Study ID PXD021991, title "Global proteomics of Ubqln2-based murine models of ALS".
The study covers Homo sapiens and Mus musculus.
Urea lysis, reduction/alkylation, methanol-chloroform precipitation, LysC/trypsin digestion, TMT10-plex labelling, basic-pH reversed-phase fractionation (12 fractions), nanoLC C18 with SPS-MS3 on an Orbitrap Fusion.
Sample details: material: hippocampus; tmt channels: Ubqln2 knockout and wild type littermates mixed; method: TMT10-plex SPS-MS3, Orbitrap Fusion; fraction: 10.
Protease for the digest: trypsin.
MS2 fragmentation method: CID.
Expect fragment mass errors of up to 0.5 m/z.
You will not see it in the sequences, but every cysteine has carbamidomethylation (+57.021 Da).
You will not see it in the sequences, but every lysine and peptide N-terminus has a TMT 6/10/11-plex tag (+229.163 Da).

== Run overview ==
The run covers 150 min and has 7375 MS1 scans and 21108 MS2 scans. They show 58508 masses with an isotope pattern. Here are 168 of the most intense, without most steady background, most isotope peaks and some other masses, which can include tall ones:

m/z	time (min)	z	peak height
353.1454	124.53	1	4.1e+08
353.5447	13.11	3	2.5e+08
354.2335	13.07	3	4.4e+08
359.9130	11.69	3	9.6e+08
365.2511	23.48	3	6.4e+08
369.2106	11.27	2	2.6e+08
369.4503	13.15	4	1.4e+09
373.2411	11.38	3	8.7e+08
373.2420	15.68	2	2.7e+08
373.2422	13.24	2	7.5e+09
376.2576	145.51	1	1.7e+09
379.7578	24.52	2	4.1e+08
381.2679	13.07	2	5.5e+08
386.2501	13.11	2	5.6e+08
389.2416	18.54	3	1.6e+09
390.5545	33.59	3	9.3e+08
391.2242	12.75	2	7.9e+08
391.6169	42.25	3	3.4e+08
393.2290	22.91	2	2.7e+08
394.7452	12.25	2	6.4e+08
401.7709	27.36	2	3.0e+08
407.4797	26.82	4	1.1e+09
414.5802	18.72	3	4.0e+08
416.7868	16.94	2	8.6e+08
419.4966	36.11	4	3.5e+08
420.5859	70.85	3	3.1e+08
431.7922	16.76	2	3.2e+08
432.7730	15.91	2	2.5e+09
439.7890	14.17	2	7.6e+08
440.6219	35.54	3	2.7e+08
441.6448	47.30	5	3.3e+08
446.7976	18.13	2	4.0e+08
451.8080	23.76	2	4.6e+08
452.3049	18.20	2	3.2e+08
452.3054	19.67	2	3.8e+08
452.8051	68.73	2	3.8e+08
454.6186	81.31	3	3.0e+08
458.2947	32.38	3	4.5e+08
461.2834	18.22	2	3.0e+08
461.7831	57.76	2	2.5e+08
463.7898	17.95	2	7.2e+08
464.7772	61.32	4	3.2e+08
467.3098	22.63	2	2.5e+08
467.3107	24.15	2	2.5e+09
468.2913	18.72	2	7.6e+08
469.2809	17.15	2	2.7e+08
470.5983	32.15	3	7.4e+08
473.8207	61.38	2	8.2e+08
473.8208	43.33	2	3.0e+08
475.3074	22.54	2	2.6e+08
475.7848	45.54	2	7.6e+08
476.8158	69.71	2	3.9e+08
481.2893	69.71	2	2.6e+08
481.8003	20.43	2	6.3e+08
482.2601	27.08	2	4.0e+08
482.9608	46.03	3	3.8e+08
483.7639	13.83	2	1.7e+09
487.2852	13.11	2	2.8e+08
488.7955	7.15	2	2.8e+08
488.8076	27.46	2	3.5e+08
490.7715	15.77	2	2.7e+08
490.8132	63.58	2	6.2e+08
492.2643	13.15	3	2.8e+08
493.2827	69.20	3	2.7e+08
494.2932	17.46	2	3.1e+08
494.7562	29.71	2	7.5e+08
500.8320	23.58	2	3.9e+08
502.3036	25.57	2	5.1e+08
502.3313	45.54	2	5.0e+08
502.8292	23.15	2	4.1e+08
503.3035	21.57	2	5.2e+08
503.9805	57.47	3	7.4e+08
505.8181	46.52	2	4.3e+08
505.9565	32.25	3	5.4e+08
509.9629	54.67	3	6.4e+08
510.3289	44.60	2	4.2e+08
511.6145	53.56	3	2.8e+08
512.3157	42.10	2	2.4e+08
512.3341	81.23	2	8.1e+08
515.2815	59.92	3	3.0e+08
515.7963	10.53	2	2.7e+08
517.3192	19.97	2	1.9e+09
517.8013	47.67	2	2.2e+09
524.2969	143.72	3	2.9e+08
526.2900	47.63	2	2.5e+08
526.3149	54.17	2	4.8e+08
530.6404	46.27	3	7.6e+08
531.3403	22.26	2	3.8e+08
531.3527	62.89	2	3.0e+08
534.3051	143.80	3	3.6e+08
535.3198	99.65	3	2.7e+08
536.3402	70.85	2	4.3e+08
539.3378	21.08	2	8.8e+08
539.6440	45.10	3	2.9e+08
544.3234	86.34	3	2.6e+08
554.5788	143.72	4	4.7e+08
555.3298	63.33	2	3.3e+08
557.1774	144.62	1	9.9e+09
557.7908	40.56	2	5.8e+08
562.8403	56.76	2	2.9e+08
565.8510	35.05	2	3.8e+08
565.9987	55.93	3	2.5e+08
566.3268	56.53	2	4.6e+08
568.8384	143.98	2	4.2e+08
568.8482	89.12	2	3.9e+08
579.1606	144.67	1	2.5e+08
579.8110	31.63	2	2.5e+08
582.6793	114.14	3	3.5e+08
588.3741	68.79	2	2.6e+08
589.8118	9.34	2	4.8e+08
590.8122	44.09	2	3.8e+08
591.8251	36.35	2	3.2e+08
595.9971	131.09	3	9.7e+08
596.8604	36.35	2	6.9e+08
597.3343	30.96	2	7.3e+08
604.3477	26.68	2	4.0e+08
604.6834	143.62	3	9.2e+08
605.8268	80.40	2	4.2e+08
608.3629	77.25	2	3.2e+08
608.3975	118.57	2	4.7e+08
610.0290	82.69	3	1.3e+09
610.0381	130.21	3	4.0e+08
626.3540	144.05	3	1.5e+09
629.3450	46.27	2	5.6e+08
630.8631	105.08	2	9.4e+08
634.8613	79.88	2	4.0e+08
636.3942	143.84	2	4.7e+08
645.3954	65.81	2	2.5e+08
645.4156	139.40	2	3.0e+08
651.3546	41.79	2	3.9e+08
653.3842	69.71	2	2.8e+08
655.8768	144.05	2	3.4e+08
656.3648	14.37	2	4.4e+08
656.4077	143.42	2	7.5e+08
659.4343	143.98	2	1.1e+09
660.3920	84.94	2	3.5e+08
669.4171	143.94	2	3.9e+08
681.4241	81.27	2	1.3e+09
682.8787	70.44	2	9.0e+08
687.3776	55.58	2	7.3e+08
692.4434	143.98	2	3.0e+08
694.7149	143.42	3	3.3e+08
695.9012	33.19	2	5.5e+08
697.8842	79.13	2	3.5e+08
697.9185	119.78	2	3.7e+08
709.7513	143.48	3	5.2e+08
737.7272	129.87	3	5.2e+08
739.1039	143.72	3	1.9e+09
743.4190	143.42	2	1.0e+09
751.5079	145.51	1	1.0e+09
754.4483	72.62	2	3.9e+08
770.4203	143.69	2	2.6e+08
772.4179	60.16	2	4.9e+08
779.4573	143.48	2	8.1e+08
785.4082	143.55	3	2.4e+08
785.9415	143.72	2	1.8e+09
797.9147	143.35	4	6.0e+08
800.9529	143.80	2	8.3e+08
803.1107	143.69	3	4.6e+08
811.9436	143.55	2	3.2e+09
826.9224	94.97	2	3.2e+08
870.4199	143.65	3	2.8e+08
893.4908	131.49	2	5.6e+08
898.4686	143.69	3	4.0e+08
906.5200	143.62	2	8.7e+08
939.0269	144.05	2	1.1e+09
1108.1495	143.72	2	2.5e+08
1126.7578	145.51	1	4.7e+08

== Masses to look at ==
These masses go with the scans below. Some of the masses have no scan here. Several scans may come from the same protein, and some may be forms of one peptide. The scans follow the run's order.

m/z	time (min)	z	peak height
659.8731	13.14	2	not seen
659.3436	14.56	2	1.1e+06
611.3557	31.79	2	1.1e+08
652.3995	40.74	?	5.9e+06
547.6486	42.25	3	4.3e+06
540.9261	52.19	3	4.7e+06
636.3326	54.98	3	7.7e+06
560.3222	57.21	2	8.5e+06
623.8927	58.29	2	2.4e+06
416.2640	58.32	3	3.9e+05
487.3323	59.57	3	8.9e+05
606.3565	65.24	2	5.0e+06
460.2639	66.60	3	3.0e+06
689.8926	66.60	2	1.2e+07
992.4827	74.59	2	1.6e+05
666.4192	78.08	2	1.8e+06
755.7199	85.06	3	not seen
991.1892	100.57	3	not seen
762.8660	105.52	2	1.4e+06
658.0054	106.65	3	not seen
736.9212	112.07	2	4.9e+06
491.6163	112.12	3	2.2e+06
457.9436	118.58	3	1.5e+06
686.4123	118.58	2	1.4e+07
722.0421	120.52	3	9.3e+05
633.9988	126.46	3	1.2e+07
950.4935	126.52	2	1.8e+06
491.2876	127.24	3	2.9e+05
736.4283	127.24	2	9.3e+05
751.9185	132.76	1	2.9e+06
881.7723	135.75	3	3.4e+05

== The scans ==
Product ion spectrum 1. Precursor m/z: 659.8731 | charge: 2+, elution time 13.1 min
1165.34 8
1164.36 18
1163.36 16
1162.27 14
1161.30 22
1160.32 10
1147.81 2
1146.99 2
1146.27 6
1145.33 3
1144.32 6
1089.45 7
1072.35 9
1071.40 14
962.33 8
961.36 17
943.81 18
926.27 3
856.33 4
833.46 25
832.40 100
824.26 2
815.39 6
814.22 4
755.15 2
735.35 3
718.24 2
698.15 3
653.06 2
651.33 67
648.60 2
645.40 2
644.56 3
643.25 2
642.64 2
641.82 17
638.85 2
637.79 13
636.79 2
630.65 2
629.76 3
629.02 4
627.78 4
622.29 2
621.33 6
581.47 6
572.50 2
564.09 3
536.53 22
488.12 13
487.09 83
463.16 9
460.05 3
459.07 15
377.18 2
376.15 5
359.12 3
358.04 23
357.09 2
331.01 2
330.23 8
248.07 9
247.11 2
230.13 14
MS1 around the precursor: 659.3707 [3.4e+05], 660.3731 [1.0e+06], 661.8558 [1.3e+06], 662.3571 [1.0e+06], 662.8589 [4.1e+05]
Best candidate: QEPNGTSK
Match confidence: 99%
Competing matches: n/a
Protein: Transmembrane protein 87A (Tmem87a, Q8BXN9)
Fragment assignments: 330.23 a1+, 358.04 b1+, 376.15 y1+, 377.18 y1+ iso1, 459.07 a2+, 463.16 y2+, 487.09 b2+, 488.12 b2+ iso1, 564.09 y3+, 621.33 y4+, 622.29 y4+ iso1, 698.15 b4+, 718.24 y5-NH3+, 735.35 y5+, 814.22 y6-H2O+, 815.39 y6-NH3+, 832.40 y6+, 833.46 y6+ iso1, 856.33 b6+, 926.27 b7-NH3+, 961.36 y7+, 962.33 y7+ iso1

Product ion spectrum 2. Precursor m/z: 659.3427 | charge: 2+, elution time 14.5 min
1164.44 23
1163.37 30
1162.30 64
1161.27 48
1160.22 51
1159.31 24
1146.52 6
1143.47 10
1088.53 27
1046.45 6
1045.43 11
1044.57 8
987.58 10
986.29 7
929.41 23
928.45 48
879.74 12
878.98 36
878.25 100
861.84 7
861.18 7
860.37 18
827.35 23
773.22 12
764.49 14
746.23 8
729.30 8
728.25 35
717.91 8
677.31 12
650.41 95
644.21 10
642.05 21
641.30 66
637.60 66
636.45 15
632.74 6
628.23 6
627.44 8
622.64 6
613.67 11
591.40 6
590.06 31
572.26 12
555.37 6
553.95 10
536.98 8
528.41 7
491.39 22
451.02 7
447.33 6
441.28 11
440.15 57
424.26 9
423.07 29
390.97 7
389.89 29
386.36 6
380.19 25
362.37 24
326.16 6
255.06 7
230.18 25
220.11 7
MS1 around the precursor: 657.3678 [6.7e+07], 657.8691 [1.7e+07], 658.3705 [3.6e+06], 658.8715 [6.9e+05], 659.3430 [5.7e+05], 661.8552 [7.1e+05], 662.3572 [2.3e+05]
Best candidate: CTVSSNPPAR
Match confidence: 99%
Competing matches: n/a
Protein: MAM domain-containing glycosylphosphatidylinositol anchor protein 1 (Mdga1, Q0PMG2)
Fragment assignments: 326.16 y3-NH3+, 389.89 b1+, 390.97 b1+ iso1, 423.07 y4-NH3+, 424.26 y4-NH3+ iso1, 440.15 y4+, 441.28 y4+ iso1, 491.39 b2+, 572.26 b3-H2O+, 590.06 b3+, 641.30 y6+, 650.41 precursor-H2O++, 677.31 b4+, 728.25 y7+, 729.30 y7+ iso1, 746.23 b5-H2O+, 764.49 b5+, 827.35 y8+, 860.37 b6-H2O+, 878.25 b6+, 928.45 y9+, 929.41 y9+ iso1, 1143.47 b9+

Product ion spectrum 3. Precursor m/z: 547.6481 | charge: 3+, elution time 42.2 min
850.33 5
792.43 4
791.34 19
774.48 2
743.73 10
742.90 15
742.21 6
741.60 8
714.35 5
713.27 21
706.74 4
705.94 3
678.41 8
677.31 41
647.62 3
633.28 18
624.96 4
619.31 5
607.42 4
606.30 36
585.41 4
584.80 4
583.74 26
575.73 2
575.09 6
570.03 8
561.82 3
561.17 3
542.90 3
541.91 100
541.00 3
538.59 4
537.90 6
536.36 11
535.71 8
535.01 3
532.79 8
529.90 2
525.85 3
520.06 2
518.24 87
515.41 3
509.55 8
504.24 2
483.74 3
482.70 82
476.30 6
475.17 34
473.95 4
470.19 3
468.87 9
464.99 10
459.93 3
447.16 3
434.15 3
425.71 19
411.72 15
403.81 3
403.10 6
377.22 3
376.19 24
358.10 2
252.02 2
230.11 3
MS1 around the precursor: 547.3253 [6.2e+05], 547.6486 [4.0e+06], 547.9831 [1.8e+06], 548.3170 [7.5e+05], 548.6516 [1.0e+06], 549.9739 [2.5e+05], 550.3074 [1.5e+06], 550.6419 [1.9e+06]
Best candidate: QLNQHNAMVK
Match confidence: 99%
Competing matches: n/a
Protein: MAM domain-containing glycosylphosphatidylinositol anchor protein 1 (Mdga1, Q0PMG2)
Fragment assignments: 358.10 b1+, 376.19 y1+, 377.22 y1+ iso1, 425.71 b5++, 464.99 y6++, 475.17 y2+, 476.30 y2+ iso1, 482.70 b6++, 518.24 b7++, 541.91 precursor-H2O+++, 583.74 b8++, 606.30 y3+, 607.42 y3+ iso1, 633.28 b9++, 677.31 y4+, 678.41 y4+ iso1, 713.27 b4+, 714.35 b4+ iso1, 791.34 y5+, 792.43 y5+ iso1, 850.33 b5+

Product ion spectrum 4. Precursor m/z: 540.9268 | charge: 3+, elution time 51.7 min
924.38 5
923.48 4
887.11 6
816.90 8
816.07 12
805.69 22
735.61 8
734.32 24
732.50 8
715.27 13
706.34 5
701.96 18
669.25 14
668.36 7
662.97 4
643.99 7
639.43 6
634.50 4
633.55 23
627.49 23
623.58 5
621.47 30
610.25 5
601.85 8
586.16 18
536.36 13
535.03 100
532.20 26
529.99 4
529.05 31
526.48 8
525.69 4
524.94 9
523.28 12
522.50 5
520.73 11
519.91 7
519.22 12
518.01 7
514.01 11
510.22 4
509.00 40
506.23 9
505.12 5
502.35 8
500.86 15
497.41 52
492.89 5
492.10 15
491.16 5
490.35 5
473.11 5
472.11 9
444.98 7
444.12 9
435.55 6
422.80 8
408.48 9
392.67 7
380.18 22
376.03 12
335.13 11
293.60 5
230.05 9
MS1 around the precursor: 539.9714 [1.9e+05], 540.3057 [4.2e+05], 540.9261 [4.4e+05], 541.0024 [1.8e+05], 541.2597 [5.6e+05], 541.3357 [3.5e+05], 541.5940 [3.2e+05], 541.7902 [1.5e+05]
Best candidate: FDELATENHCR
Match confidence: 99%
Competing matches: n/a
Protein: Adenylate cyclase type 1 (Adcy1, O88444)
Fragment assignments: 335.13 y2+, 408.48 y6++, 444.12 y7++, 472.11 y3+, 500.86 y8++, 535.03 precursor-H2O+++, 586.16 y4+, 621.47 b3+, 643.99 b9++, 715.27 y5+, 734.32 b4+

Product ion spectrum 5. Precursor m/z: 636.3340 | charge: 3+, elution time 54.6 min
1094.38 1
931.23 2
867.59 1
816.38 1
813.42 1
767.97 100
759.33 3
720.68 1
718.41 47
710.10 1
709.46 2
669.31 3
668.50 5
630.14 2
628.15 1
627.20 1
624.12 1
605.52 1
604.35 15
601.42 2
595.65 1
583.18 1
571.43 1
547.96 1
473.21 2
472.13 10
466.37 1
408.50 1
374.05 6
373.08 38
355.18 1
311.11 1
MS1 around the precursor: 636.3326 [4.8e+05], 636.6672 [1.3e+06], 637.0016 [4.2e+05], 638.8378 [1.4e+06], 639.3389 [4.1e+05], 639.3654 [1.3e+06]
Best candidate: AASQSAADYNQVVPTR
Match confidence: 90%
Competing matches: n/a
Protein: Rho GTPase-activating protein 21 (Arhgap21, Q6DFV3)
Fragment assignments: 373.08 y3+, 374.05 y3+ iso1, 472.13 y4+, 473.21 y4+ iso1, 604.35 b10++, 668.50 b11++, 718.41 b12++, 767.97 b13++

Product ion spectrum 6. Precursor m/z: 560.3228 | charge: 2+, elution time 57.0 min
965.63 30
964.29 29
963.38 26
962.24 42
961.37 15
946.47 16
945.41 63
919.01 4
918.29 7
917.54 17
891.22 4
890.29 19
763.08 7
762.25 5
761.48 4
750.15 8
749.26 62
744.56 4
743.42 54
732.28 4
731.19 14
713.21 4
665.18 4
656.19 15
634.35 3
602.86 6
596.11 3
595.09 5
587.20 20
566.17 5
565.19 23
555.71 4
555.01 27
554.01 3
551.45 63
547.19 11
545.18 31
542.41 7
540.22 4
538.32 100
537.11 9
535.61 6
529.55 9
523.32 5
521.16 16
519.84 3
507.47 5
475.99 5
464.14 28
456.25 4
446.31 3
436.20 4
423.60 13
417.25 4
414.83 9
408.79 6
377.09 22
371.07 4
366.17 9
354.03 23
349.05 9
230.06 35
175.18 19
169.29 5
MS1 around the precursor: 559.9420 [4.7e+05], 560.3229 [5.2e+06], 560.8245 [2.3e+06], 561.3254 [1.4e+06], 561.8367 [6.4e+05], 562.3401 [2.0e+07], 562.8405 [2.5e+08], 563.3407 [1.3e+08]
Best candidate: FSTPSPVR
Match confidence: 99%
Competing matches: n/a
Protein: Cartilage acidic protein 1 (Crtac1, Q8R555)
Fragment assignments: 175.18 y1+, 230.06 y4++, 349.05 a1+, 354.03 y3-NH3+, 371.07 y3+, 377.09 b1+, 436.20 a2+, 464.14 b2+, 537.11 a3+ or y5-H2O+, 547.19 b3-H2O+, 551.45 precursor-H2O++, 565.19 b3+, 566.17 b3+ iso1, 634.35 a4+, 656.19 y6+, 731.19 b5-H2O+, 732.28 b5-H2O+ iso1, 743.42 y7+, 744.56 y7+ iso1, 749.26 b5+, 750.15 b5+ iso1, 945.41 b7+, 946.47 b7+ iso1

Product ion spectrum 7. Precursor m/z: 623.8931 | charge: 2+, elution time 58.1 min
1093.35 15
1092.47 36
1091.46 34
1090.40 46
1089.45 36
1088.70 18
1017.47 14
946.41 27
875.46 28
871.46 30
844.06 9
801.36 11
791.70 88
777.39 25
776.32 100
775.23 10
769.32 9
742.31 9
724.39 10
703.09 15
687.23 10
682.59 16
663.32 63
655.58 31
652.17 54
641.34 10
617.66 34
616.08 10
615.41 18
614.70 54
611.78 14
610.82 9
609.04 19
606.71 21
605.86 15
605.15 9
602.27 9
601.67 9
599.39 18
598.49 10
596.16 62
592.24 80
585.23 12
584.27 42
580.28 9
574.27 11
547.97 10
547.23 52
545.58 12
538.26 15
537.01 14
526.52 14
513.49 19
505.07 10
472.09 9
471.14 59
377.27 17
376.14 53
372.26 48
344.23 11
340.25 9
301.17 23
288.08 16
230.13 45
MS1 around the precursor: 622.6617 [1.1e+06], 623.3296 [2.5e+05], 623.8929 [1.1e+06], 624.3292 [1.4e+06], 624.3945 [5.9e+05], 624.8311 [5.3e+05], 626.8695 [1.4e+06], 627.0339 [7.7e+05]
Best candidate: AAVLASEK
Match confidence: 99%
Competing matches: n/a
Protein: Choline O-acetyltransferase (Chat, Q03059)
Fragment assignments: 301.17 b1+, 344.23 a2+, 372.26 b2+, 376.14 y1+, 377.27 y1+ iso1, 471.14 b3+, 472.09 b3+ iso1, 574.27 y3-H2O+, 584.27 b4+, 585.23 b4+ iso1, 592.24 y3+, 614.70 precursor-H2O++, 663.32 y4+, 724.39 b6-H2O+, 742.31 b6+, 776.32 y5+, 777.39 y5+ iso1, 871.46 b7+, 875.46 y6+, 946.41 y7+

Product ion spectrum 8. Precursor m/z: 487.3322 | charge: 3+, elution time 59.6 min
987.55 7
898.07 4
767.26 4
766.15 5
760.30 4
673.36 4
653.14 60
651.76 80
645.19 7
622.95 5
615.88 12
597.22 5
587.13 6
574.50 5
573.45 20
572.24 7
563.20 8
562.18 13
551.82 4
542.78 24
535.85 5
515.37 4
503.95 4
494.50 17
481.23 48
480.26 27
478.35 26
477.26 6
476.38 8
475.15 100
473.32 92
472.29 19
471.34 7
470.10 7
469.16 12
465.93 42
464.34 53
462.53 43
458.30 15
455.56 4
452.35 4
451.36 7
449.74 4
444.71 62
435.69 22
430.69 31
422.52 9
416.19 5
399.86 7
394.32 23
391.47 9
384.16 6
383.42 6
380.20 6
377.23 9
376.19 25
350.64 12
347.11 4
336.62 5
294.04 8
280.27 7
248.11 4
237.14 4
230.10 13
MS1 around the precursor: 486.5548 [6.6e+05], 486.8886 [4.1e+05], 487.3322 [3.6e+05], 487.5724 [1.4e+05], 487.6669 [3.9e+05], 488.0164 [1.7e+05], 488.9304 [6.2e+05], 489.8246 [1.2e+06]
Best candidate: KLSTVPK
Match confidence: 99%
Competing matches: n/a
Protein: Phosphatidylinositol 3,4,5-trisphosphate-dependent Rac exchanger 1 protein (Prex1, Q69ZK0)
Fragment assignments: 350.64 b2++, 376.19 y1+, 377.23 y1+ iso1, 394.32 b3++, 444.71 b4++, 473.32 y2+, 481.23 precursor-H2O+++, 494.50 b5++, 542.78 b6++, 673.36 y4+, 987.55 b5+

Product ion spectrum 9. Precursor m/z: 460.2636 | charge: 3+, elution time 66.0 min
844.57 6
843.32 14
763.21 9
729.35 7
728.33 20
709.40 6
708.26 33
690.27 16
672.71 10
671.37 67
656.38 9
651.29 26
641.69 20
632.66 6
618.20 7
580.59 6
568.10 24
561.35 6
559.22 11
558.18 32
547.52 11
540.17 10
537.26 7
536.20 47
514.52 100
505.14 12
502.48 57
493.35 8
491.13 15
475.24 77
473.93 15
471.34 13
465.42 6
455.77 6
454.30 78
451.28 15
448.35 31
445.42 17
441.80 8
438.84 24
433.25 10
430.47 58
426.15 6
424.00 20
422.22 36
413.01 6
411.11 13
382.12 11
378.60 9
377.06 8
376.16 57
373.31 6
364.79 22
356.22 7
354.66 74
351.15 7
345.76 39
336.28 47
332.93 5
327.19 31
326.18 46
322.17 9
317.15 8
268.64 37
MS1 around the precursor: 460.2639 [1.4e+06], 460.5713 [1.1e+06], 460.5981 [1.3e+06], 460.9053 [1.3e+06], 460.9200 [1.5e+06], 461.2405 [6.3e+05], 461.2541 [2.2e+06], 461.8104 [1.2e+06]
Best candidate: IQSLGDCK
Match confidence: 99%
Competing matches: n/a
Protein: Alanine--tRNA ligase, cytoplasmic (Aars1, Q8BGQ7)
Fragment assignments: 268.64 y2++, 326.18 y3++, 336.28 b4++, 354.66 y4++, 364.79 b5++, 376.16 y1+, 377.06 y1+ iso1, 411.11 y5++, 422.22 b6++, 454.30 precursor-H2O+++, 471.34 b2+, 493.35 b7-H2O++, 502.48 b7++, 536.20 y2+, 537.26 y2+ iso1, 558.18 b3+, 559.22 b3+ iso1, 651.29 y3+, 671.37 b4+, 690.27 y4-H2O+, 708.26 y4+, 709.40 y4+ iso1, 728.33 b5+, 729.35 b5+ iso1, 843.32 b6+

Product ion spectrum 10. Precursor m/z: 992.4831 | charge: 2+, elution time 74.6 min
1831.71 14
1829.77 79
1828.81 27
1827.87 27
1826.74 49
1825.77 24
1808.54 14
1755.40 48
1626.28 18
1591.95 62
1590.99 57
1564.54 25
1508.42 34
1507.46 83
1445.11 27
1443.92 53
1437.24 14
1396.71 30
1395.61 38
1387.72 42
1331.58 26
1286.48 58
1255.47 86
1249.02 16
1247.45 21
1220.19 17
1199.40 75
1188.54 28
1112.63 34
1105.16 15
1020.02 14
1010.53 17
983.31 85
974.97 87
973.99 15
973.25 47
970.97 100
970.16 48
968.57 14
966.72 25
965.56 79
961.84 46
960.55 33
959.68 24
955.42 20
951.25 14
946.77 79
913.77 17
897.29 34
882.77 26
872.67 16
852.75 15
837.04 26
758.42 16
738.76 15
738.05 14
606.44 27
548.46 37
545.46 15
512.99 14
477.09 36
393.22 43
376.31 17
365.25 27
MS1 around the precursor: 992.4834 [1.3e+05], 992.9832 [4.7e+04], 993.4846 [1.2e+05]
Best candidate: YFGTSSSQCMETK
Match confidence: 99%
Competing matches: n/a
Protein: Zinc transporter ZIP12 (Slc39a12, Q5FWH7)
Fragment assignments: 365.25 a1+, 376.31 y1+, 393.22 b1+, 477.09 y2+, 606.44 y3+, 897.29 y5+, 983.31 precursor-H2O++, 1112.63 y7+, 1199.40 y8+, 1247.45 b9+, 1286.48 y9+, 1387.72 y10+, 1507.46 b11+, 1508.42 b11+ iso1, 1591.95 y12+

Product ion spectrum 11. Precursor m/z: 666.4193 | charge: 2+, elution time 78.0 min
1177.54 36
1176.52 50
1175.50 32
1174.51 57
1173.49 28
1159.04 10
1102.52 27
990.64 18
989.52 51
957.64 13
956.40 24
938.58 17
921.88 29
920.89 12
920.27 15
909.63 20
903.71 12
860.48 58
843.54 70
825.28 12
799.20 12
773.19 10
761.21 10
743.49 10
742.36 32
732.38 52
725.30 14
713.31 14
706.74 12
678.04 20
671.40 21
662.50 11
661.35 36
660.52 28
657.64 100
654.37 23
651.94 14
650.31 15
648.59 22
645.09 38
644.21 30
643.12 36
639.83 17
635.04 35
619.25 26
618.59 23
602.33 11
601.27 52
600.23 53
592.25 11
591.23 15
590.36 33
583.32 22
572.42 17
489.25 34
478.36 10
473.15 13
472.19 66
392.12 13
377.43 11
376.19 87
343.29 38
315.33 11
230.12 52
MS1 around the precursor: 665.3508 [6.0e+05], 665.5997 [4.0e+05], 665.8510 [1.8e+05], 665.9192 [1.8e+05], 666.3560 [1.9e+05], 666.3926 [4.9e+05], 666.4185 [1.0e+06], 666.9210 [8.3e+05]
Best candidate: LEQAATLK
Match confidence: 99%
Competing matches: n/a
Protein: Adenylate cyclase type 1 (Adcy1, O88444)
Fragment assignments: 315.33 a1+, 343.29 b1+, 376.19 y1+, 472.19 b2+, 473.15 b2+ iso1, 489.25 y2+, 572.42 a3+ or y3-H2O+, 583.32 b3-NH3+, 590.36 y3+, 591.23 y3+ iso1, 600.23 b3+, 654.37 b4-NH3+, 657.64 precursor-H2O++, 661.35 y4+, 662.50 y4+ iso1, 671.40 b4+, 725.30 b5-NH3+, 732.38 y5+, 742.36 b5+, 743.49 b5+ iso1, 843.54 b6+, 860.48 y6+, 938.58 b7-H2O+, 956.40 b7+, 989.52 y7+, 990.64 y7+ iso1

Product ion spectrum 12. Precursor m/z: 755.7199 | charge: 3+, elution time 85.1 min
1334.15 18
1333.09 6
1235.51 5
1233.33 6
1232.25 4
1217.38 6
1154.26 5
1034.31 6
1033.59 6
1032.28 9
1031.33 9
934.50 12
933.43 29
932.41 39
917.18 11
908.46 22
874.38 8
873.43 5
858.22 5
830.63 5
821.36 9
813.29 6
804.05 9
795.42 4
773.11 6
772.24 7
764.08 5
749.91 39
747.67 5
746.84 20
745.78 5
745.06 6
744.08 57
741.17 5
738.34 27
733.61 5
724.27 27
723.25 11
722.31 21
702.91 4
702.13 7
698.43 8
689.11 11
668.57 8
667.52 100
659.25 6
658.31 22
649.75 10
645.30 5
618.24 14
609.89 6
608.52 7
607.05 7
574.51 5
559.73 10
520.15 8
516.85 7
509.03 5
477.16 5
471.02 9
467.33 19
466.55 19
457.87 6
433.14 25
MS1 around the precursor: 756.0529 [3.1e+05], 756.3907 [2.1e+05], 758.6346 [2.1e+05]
Best candidate: DLAENCVSNTPIDSSGK
Match confidence: 99%
Competing matches: n/a
Protein: Signal-induced proliferation-associated 1-like protein 3 (Sipa1l3, G3X9J0)
Fragment assignments: 433.14 y2+, 520.15 y3+, 559.73 b8++, 618.24 y10++, 658.31 b4+, 659.25 b4+ iso1, 667.52 y11++ or b10++, 722.31 y5+, 723.25 y5+ iso1, 738.34 y12-H2O++, 749.91 precursor-H2O+++, 821.36 b13-H2O++ or b13-NH3++, 873.43 b14++, 917.18 b15++, 932.41 y7+ or b6+, 1031.33 b7+, 1033.59 y8+

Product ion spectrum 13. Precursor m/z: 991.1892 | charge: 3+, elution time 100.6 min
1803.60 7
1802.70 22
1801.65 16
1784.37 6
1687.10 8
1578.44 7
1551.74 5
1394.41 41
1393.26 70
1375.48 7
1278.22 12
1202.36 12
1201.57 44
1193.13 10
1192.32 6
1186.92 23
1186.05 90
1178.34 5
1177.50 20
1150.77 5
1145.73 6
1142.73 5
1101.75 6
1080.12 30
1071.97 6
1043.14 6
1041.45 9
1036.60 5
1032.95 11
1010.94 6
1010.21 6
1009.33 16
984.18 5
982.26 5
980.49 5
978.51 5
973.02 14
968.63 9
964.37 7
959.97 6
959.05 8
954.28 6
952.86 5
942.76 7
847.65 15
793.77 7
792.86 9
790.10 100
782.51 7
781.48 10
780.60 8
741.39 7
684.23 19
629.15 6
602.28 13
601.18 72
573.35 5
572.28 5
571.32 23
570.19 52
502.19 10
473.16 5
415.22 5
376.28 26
Best candidate: QGSVPPLQNQDPPGASENLENPPK
Match confidence: 99%
Competing matches: n/a
Protein: Protein transport protein Sec16A (Sec16a, E9QAT4)
Fragment assignments: 376.28 y1+, 415.22 b2+, 473.16 y2+, 502.19 b3+, 570.19 y3+, 571.32 y3+ iso1, 601.18 b4+, 602.28 b4+ iso1, 684.23 y4+, 741.39 y12++, 790.10 y13++, 847.65 y14++, 968.63 y16++, 1032.95 y17++, 1036.60 b8+, 1080.12 b19++, 1177.50 y20-NH3++ or y20-H2O++, 1186.05 y20++, 1201.57 b21++, 1375.48 b11-H2O+, 1393.26 b11+, 1394.41 b11+ iso1, 1802.70 b16+, 1803.60 b16+ iso1

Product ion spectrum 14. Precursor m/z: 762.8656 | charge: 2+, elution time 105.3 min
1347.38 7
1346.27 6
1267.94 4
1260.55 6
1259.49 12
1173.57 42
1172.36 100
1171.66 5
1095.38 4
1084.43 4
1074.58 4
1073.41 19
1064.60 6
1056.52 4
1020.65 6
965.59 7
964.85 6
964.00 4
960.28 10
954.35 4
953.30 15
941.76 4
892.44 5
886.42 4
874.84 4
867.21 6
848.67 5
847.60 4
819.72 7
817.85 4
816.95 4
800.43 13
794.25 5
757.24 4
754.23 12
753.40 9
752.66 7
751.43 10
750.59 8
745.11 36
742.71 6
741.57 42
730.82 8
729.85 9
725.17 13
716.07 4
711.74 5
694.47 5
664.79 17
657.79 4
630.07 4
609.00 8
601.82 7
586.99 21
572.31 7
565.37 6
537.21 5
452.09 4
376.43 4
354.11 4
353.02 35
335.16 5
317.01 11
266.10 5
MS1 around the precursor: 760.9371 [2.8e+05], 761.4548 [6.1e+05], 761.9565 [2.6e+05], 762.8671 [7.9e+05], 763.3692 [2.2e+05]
Best candidate: QDVDLCLVSSC
Match confidence: 99%
Competing matches: n/a
Protein: Microtubule-associated protein 1B (Map1b, P14873)
Fragment assignments: 266.10 y2+, 353.02 y3+, 354.11 y3+ iso1, 452.09 y4+, 572.31 b3+, 725.17 y6+, 800.43 b5+, 953.30 y8+, 954.35 y8+ iso1, 960.28 b6+, 1073.41 b7+, 1074.58 b7+ iso1, 1172.36 b8+, 1259.49 b9+, 1260.55 b9+ iso1

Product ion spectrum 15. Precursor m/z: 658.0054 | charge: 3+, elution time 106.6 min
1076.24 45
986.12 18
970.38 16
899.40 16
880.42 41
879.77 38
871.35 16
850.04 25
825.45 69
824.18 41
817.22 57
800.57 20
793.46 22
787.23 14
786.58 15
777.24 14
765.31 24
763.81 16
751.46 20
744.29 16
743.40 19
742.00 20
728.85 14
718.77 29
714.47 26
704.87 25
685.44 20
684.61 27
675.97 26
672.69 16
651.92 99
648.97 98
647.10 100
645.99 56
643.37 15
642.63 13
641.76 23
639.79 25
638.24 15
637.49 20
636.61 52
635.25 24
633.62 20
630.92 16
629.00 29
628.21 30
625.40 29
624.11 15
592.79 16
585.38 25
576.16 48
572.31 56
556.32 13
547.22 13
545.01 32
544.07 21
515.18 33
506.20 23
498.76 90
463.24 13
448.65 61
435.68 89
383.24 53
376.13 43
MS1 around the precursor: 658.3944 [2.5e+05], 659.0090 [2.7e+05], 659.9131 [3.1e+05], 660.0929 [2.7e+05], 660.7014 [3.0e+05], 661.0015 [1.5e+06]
Best candidate: LSDEEGTN(deam)MHLQLVR
Match confidence: 95%
Competing matches: n/a
Protein: N-terminal EF-hand calcium-binding protein 2 (Necab2, Q91ZP9)
Fragment assignments: 383.24 y6++, 448.65 y7++, 506.20 y8++, 515.18 y4+, 545.01 b3+, 585.38 y10++, 628.21 y5+, 651.92 precursor-H2O+++, 672.69 b10++, 714.47 y12++, 765.31 y6+, 793.46 b12++, 850.04 b13++, 899.40 b14++, 1076.24 b8+

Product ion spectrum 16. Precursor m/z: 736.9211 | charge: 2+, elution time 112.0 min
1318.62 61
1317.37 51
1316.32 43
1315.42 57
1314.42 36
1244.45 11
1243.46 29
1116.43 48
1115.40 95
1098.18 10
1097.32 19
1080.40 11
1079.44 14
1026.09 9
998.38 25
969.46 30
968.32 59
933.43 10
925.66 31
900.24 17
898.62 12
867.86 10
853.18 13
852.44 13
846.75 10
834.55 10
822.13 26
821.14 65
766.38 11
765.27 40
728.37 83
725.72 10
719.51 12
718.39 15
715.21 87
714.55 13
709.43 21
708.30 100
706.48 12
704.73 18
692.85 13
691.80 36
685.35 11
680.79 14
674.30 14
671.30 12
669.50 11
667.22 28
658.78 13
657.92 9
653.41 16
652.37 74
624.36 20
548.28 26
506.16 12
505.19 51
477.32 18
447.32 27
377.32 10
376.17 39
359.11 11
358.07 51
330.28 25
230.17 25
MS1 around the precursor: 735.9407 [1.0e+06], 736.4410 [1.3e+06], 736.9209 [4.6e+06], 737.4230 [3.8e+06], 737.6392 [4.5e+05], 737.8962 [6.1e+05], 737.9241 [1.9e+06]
Best candidate: QFFICTAK
Match confidence: 99%
Competing matches: n/a
Protein: Peptidyl-prolyl cis-trans isomerase A (Ppia, P17742) (or a close relative)
Fragment assignments: 330.28 a1+, 358.07 b1+, 359.11 b1+ iso1, 376.17 y1+, 377.32 y1+ iso1, 447.32 y2+, 477.32 a2+, 505.19 b2+, 506.16 b2+ iso1, 548.28 y3+, 624.36 a3+, 652.37 b3+, 653.41 b3+ iso1, 708.30 y4+, 709.43 y4+ iso1, 765.27 b4+, 766.38 b4+ iso1, 821.14 y5+, 822.13 y5+ iso1, 968.32 y6+, 969.46 y6+ iso1, 1079.44 b7-H2O+, 1097.32 b7+, 1098.18 b7+ iso1, 1115.40 y7+, 1116.43 y7+ iso1

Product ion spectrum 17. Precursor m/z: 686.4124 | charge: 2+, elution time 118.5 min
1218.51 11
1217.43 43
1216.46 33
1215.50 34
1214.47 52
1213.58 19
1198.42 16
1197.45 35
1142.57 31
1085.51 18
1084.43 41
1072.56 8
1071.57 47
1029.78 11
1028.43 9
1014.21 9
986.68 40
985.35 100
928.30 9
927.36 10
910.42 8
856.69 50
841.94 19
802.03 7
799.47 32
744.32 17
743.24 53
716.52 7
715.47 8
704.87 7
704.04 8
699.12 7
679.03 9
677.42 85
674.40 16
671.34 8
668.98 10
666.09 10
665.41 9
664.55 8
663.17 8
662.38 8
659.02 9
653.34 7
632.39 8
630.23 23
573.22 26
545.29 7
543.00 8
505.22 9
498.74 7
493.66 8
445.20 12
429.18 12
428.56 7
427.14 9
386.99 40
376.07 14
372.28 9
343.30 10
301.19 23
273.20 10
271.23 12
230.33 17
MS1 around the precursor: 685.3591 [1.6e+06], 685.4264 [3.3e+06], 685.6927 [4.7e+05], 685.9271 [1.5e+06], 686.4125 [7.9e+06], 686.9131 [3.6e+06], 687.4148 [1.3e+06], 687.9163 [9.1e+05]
Best candidate: AGSQGLLEVLR
Match confidence: 99%
Competing matches: n/a
Protein: Zinc transporter ZIP12 (Slc39a12, Q5FWH7)
Fragment assignments: 273.20 a1+, 301.19 b1+, 386.99 y3+, 427.14 b3-H2O+, 445.20 b3+, 498.74 y9-H2O++, 545.29 a4+, 573.22 b4+, 630.23 b5+, 677.42 precursor-H2O++, 715.47 a6+, 743.24 b6+, 744.32 b6+ iso1, 799.47 y7+, 910.42 y8-NH3+, 927.36 y8+, 985.35 b8+, 1071.57 y10+, 1072.56 y10+ iso1, 1084.43 b9+, 1085.51 b9+ iso1, 1197.45 b10+, 1198.42 b10+ iso1

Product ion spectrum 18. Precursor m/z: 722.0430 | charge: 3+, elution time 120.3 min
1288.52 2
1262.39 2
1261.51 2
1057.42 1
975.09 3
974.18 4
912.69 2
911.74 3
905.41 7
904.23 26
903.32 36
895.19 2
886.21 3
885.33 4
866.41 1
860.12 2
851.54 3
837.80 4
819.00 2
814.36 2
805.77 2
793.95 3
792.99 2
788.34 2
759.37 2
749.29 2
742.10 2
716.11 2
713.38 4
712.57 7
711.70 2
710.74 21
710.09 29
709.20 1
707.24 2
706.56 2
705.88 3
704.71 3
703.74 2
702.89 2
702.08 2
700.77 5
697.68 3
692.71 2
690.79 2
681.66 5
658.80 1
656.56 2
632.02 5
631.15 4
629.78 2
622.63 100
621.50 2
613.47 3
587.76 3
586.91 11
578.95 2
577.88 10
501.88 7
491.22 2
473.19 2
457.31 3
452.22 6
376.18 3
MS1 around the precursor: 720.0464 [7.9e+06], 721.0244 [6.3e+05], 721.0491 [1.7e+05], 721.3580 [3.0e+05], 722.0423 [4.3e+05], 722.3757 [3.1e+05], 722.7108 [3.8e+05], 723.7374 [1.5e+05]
Best candidate: IPQISYASTAPDLSDNSR
Match confidence: 90%
Competing matches: n/a
Protein: Metabotropic glutamate receptor 4 (Grm4, Q68EF4)
Fragment assignments: 376.18 y3+, 452.22 y8++, 577.88 y5+, 578.95 y5+ iso1, 586.91 b9-H2O++, 622.63 b10-H2O++, 742.10 y14++, 793.95 b13++, 885.33 y8-H2O+, 903.32 y8+, 904.23 y8+ iso1, 974.18 y9+, 975.09 y9+ iso1, 1261.51 b10+

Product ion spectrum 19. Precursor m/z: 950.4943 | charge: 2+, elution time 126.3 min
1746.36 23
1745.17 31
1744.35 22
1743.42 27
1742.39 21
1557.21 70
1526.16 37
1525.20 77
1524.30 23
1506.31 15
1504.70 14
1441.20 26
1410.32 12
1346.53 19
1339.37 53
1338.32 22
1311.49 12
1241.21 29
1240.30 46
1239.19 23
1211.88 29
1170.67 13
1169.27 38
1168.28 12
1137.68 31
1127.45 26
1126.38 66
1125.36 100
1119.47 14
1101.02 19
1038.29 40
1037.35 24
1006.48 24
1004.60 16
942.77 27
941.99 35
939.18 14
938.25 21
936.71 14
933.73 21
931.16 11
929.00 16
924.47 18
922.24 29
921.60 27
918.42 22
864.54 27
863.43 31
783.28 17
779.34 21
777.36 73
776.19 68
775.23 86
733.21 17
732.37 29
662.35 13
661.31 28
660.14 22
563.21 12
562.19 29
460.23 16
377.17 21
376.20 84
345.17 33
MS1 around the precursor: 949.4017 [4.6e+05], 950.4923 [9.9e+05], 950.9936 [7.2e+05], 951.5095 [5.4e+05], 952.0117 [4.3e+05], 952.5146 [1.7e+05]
Best candidate: TEAEDYVMAVADK
Match confidence: 99%
Competing matches: n/a
Protein: Microtubule-associated protein 1B (Map1b, P14873)
Fragment assignments: 376.20 y1+, 377.17 y1+ iso1, 460.23 b2+, 562.19 y3+, 563.21 y3+ iso1, 660.14 b4+, 661.31 y4+, 662.35 y4+ iso1, 732.37 y5+, 733.21 y5+ iso1, 775.23 b5+, 863.43 y6+, 938.25 b6+, 939.18 b6+ iso1, 1037.35 b7+, 1125.36 y8+, 1126.38 y8+ iso1, 1168.28 b8+, 1240.30 y9+, 1241.21 y9+ iso1, 1338.32 b10+

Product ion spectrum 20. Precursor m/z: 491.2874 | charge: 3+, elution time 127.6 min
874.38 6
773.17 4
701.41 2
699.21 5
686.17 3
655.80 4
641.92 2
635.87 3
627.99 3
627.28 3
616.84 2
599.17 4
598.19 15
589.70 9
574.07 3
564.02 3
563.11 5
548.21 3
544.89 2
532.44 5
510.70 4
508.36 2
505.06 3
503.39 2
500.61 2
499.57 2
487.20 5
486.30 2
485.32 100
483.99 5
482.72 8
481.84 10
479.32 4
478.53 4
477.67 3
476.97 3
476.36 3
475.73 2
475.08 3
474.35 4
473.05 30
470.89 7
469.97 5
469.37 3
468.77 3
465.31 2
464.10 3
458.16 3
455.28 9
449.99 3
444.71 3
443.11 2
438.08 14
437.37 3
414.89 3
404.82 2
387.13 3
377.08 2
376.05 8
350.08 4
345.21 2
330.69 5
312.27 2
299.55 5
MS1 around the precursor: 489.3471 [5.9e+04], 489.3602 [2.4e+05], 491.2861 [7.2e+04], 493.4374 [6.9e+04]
Best candidate: DFAPLTPNIVR
Match confidence: 90%
Competing matches: n/a
Protein: Protein VAC14 homolog (Vac14, Q80WQ2)
Fragment assignments: 438.08 b6++, 455.28 y8++, 464.10 a2+, 481.84 y9-H2O++, 485.32 precursor-H2O+++, 563.11 b3+, 598.19 y5+, 599.17 y5+ iso1, 699.21 y6+, 874.38 b6+

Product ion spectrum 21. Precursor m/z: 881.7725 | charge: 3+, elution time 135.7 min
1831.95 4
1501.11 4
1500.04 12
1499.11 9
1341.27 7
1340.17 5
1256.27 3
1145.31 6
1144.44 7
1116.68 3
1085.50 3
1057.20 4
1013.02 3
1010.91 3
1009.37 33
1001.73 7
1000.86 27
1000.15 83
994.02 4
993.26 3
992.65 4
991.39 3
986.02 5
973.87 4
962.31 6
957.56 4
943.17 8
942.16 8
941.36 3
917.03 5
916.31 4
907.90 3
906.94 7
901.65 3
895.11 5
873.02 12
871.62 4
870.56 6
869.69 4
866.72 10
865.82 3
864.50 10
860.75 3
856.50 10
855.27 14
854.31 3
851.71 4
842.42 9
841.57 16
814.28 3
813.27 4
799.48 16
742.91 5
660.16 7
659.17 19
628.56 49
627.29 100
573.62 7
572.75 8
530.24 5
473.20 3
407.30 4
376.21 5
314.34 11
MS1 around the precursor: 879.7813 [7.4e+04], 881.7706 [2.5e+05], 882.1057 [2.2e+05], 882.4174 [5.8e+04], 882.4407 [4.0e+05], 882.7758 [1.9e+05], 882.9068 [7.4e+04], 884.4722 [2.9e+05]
Best candidate: DQGEPVSPSEDEPFSWPGPK
Match confidence: 90%
Competing matches: n/a
Protein: Rho GTPase-activating protein 21 (Arhgap21, Q6DFV3)
Fragment assignments: 314.34 y4++, 376.21 y1+, 407.30 y5++, 572.75 y8++, 627.29 y4+, 628.56 b10++, 659.17 b4+, 660.16 b4+ iso1, 813.27 y5+, 855.27 b6+, 906.94 b15-H2O++, 1000.15 b16-H2O++, 1009.37 b16++, 1144.44 y8+, 1145.31 y8+ iso1

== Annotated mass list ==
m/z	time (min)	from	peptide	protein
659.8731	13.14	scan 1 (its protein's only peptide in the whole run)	QEPNGTSK	Tmem87a (rests on one peptide)
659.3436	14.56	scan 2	CTVSSNPPAR	Mdga1
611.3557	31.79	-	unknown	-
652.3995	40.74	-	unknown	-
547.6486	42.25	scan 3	QLNQHNAMVK	Mdga1
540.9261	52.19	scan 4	FDELATENHCR	Adcy1
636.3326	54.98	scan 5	AASQSAADYNQVVPTR	Arhgap21
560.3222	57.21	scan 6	FSTPSPVR	Crtac1
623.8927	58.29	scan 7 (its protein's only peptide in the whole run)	AAVLASEK	Chat (rests on one peptide)
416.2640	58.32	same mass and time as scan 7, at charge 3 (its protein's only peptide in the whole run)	AAVLASEK	Chat (rests on one peptide)
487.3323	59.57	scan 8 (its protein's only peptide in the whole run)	KLSTVPK	Prex1 (rests on one peptide)
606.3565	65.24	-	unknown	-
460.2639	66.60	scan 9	IQSLGDCK	Aars1
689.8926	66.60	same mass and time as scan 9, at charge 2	IQSLGDCK	Aars1
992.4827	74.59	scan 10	YFGTSSSQCMETK	Slc39a12
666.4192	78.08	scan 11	LEQAATLK	Adcy1
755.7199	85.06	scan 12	DLAENCVSNTPIDSSGK	Sipa1l3
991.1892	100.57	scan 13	QGSVPPLQNQDPPGASENLENPPK	Sec16a
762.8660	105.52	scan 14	QDVDLCLVSSC	Map1b
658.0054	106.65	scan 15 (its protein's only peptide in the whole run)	LSDEEGTN(deam)MHLQLVR	Necab2 (rests on one peptide)
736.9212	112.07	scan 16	QFFICTAK	Ppia (or a close relative)
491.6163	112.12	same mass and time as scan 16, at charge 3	QFFICTAK	Ppia (or a close relative)
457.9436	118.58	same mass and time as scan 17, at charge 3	AGSQGLLEVLR	Slc39a12
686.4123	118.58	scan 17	AGSQGLLEVLR	Slc39a12
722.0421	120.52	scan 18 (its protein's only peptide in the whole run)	IPQISYASTAPDLSDNSR	Grm4 (rests on one peptide)
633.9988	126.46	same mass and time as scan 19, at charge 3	TEAEDYVMAVADK	Map1b
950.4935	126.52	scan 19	TEAEDYVMAVADK	Map1b
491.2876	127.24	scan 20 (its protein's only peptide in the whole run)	DFAPLTPNIVR	Vac14 (rests on one peptide)
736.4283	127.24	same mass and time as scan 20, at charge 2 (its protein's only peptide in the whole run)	DFAPLTPNIVR	Vac14 (rests on one peptide)
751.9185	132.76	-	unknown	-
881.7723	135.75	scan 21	DQGEPVSPSEDEPFSWPGPK	Arhgap21

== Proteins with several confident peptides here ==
- Scans 2 and 3: 2 peptides of MAM domain-containing glycosylphosphatidylinositol anchor protein 1 (Mdga1, Q0PMG2). These scans cover residues 157-166 and 683-692 of its 956 residues.
- Scans 4 and 11: 2 peptides of Adenylate cyclase type 1 (Adcy1, O88444). These scans cover residues 55-62 and 334-344 of its 1118 residues.
- Scans 5 and 21: 2 peptides of Rho GTPase-activating protein 21 (Arhgap21, Q6DFV3). These scans cover residues 36-55 and 412-427 of its 1945 residues.
- Scans 10 and 17: 2 peptides of Zinc transporter ZIP12 (Slc39a12, Q5FWH7). These scans cover residues 37-47 and 173-185 of its 689 residues.
- Scans 14 and 19: 2 peptides of Microtubule-associated protein 1B (Map1b, P14873). These scans cover residues 1036-1048 and 2074-2084 of its 2464 residues.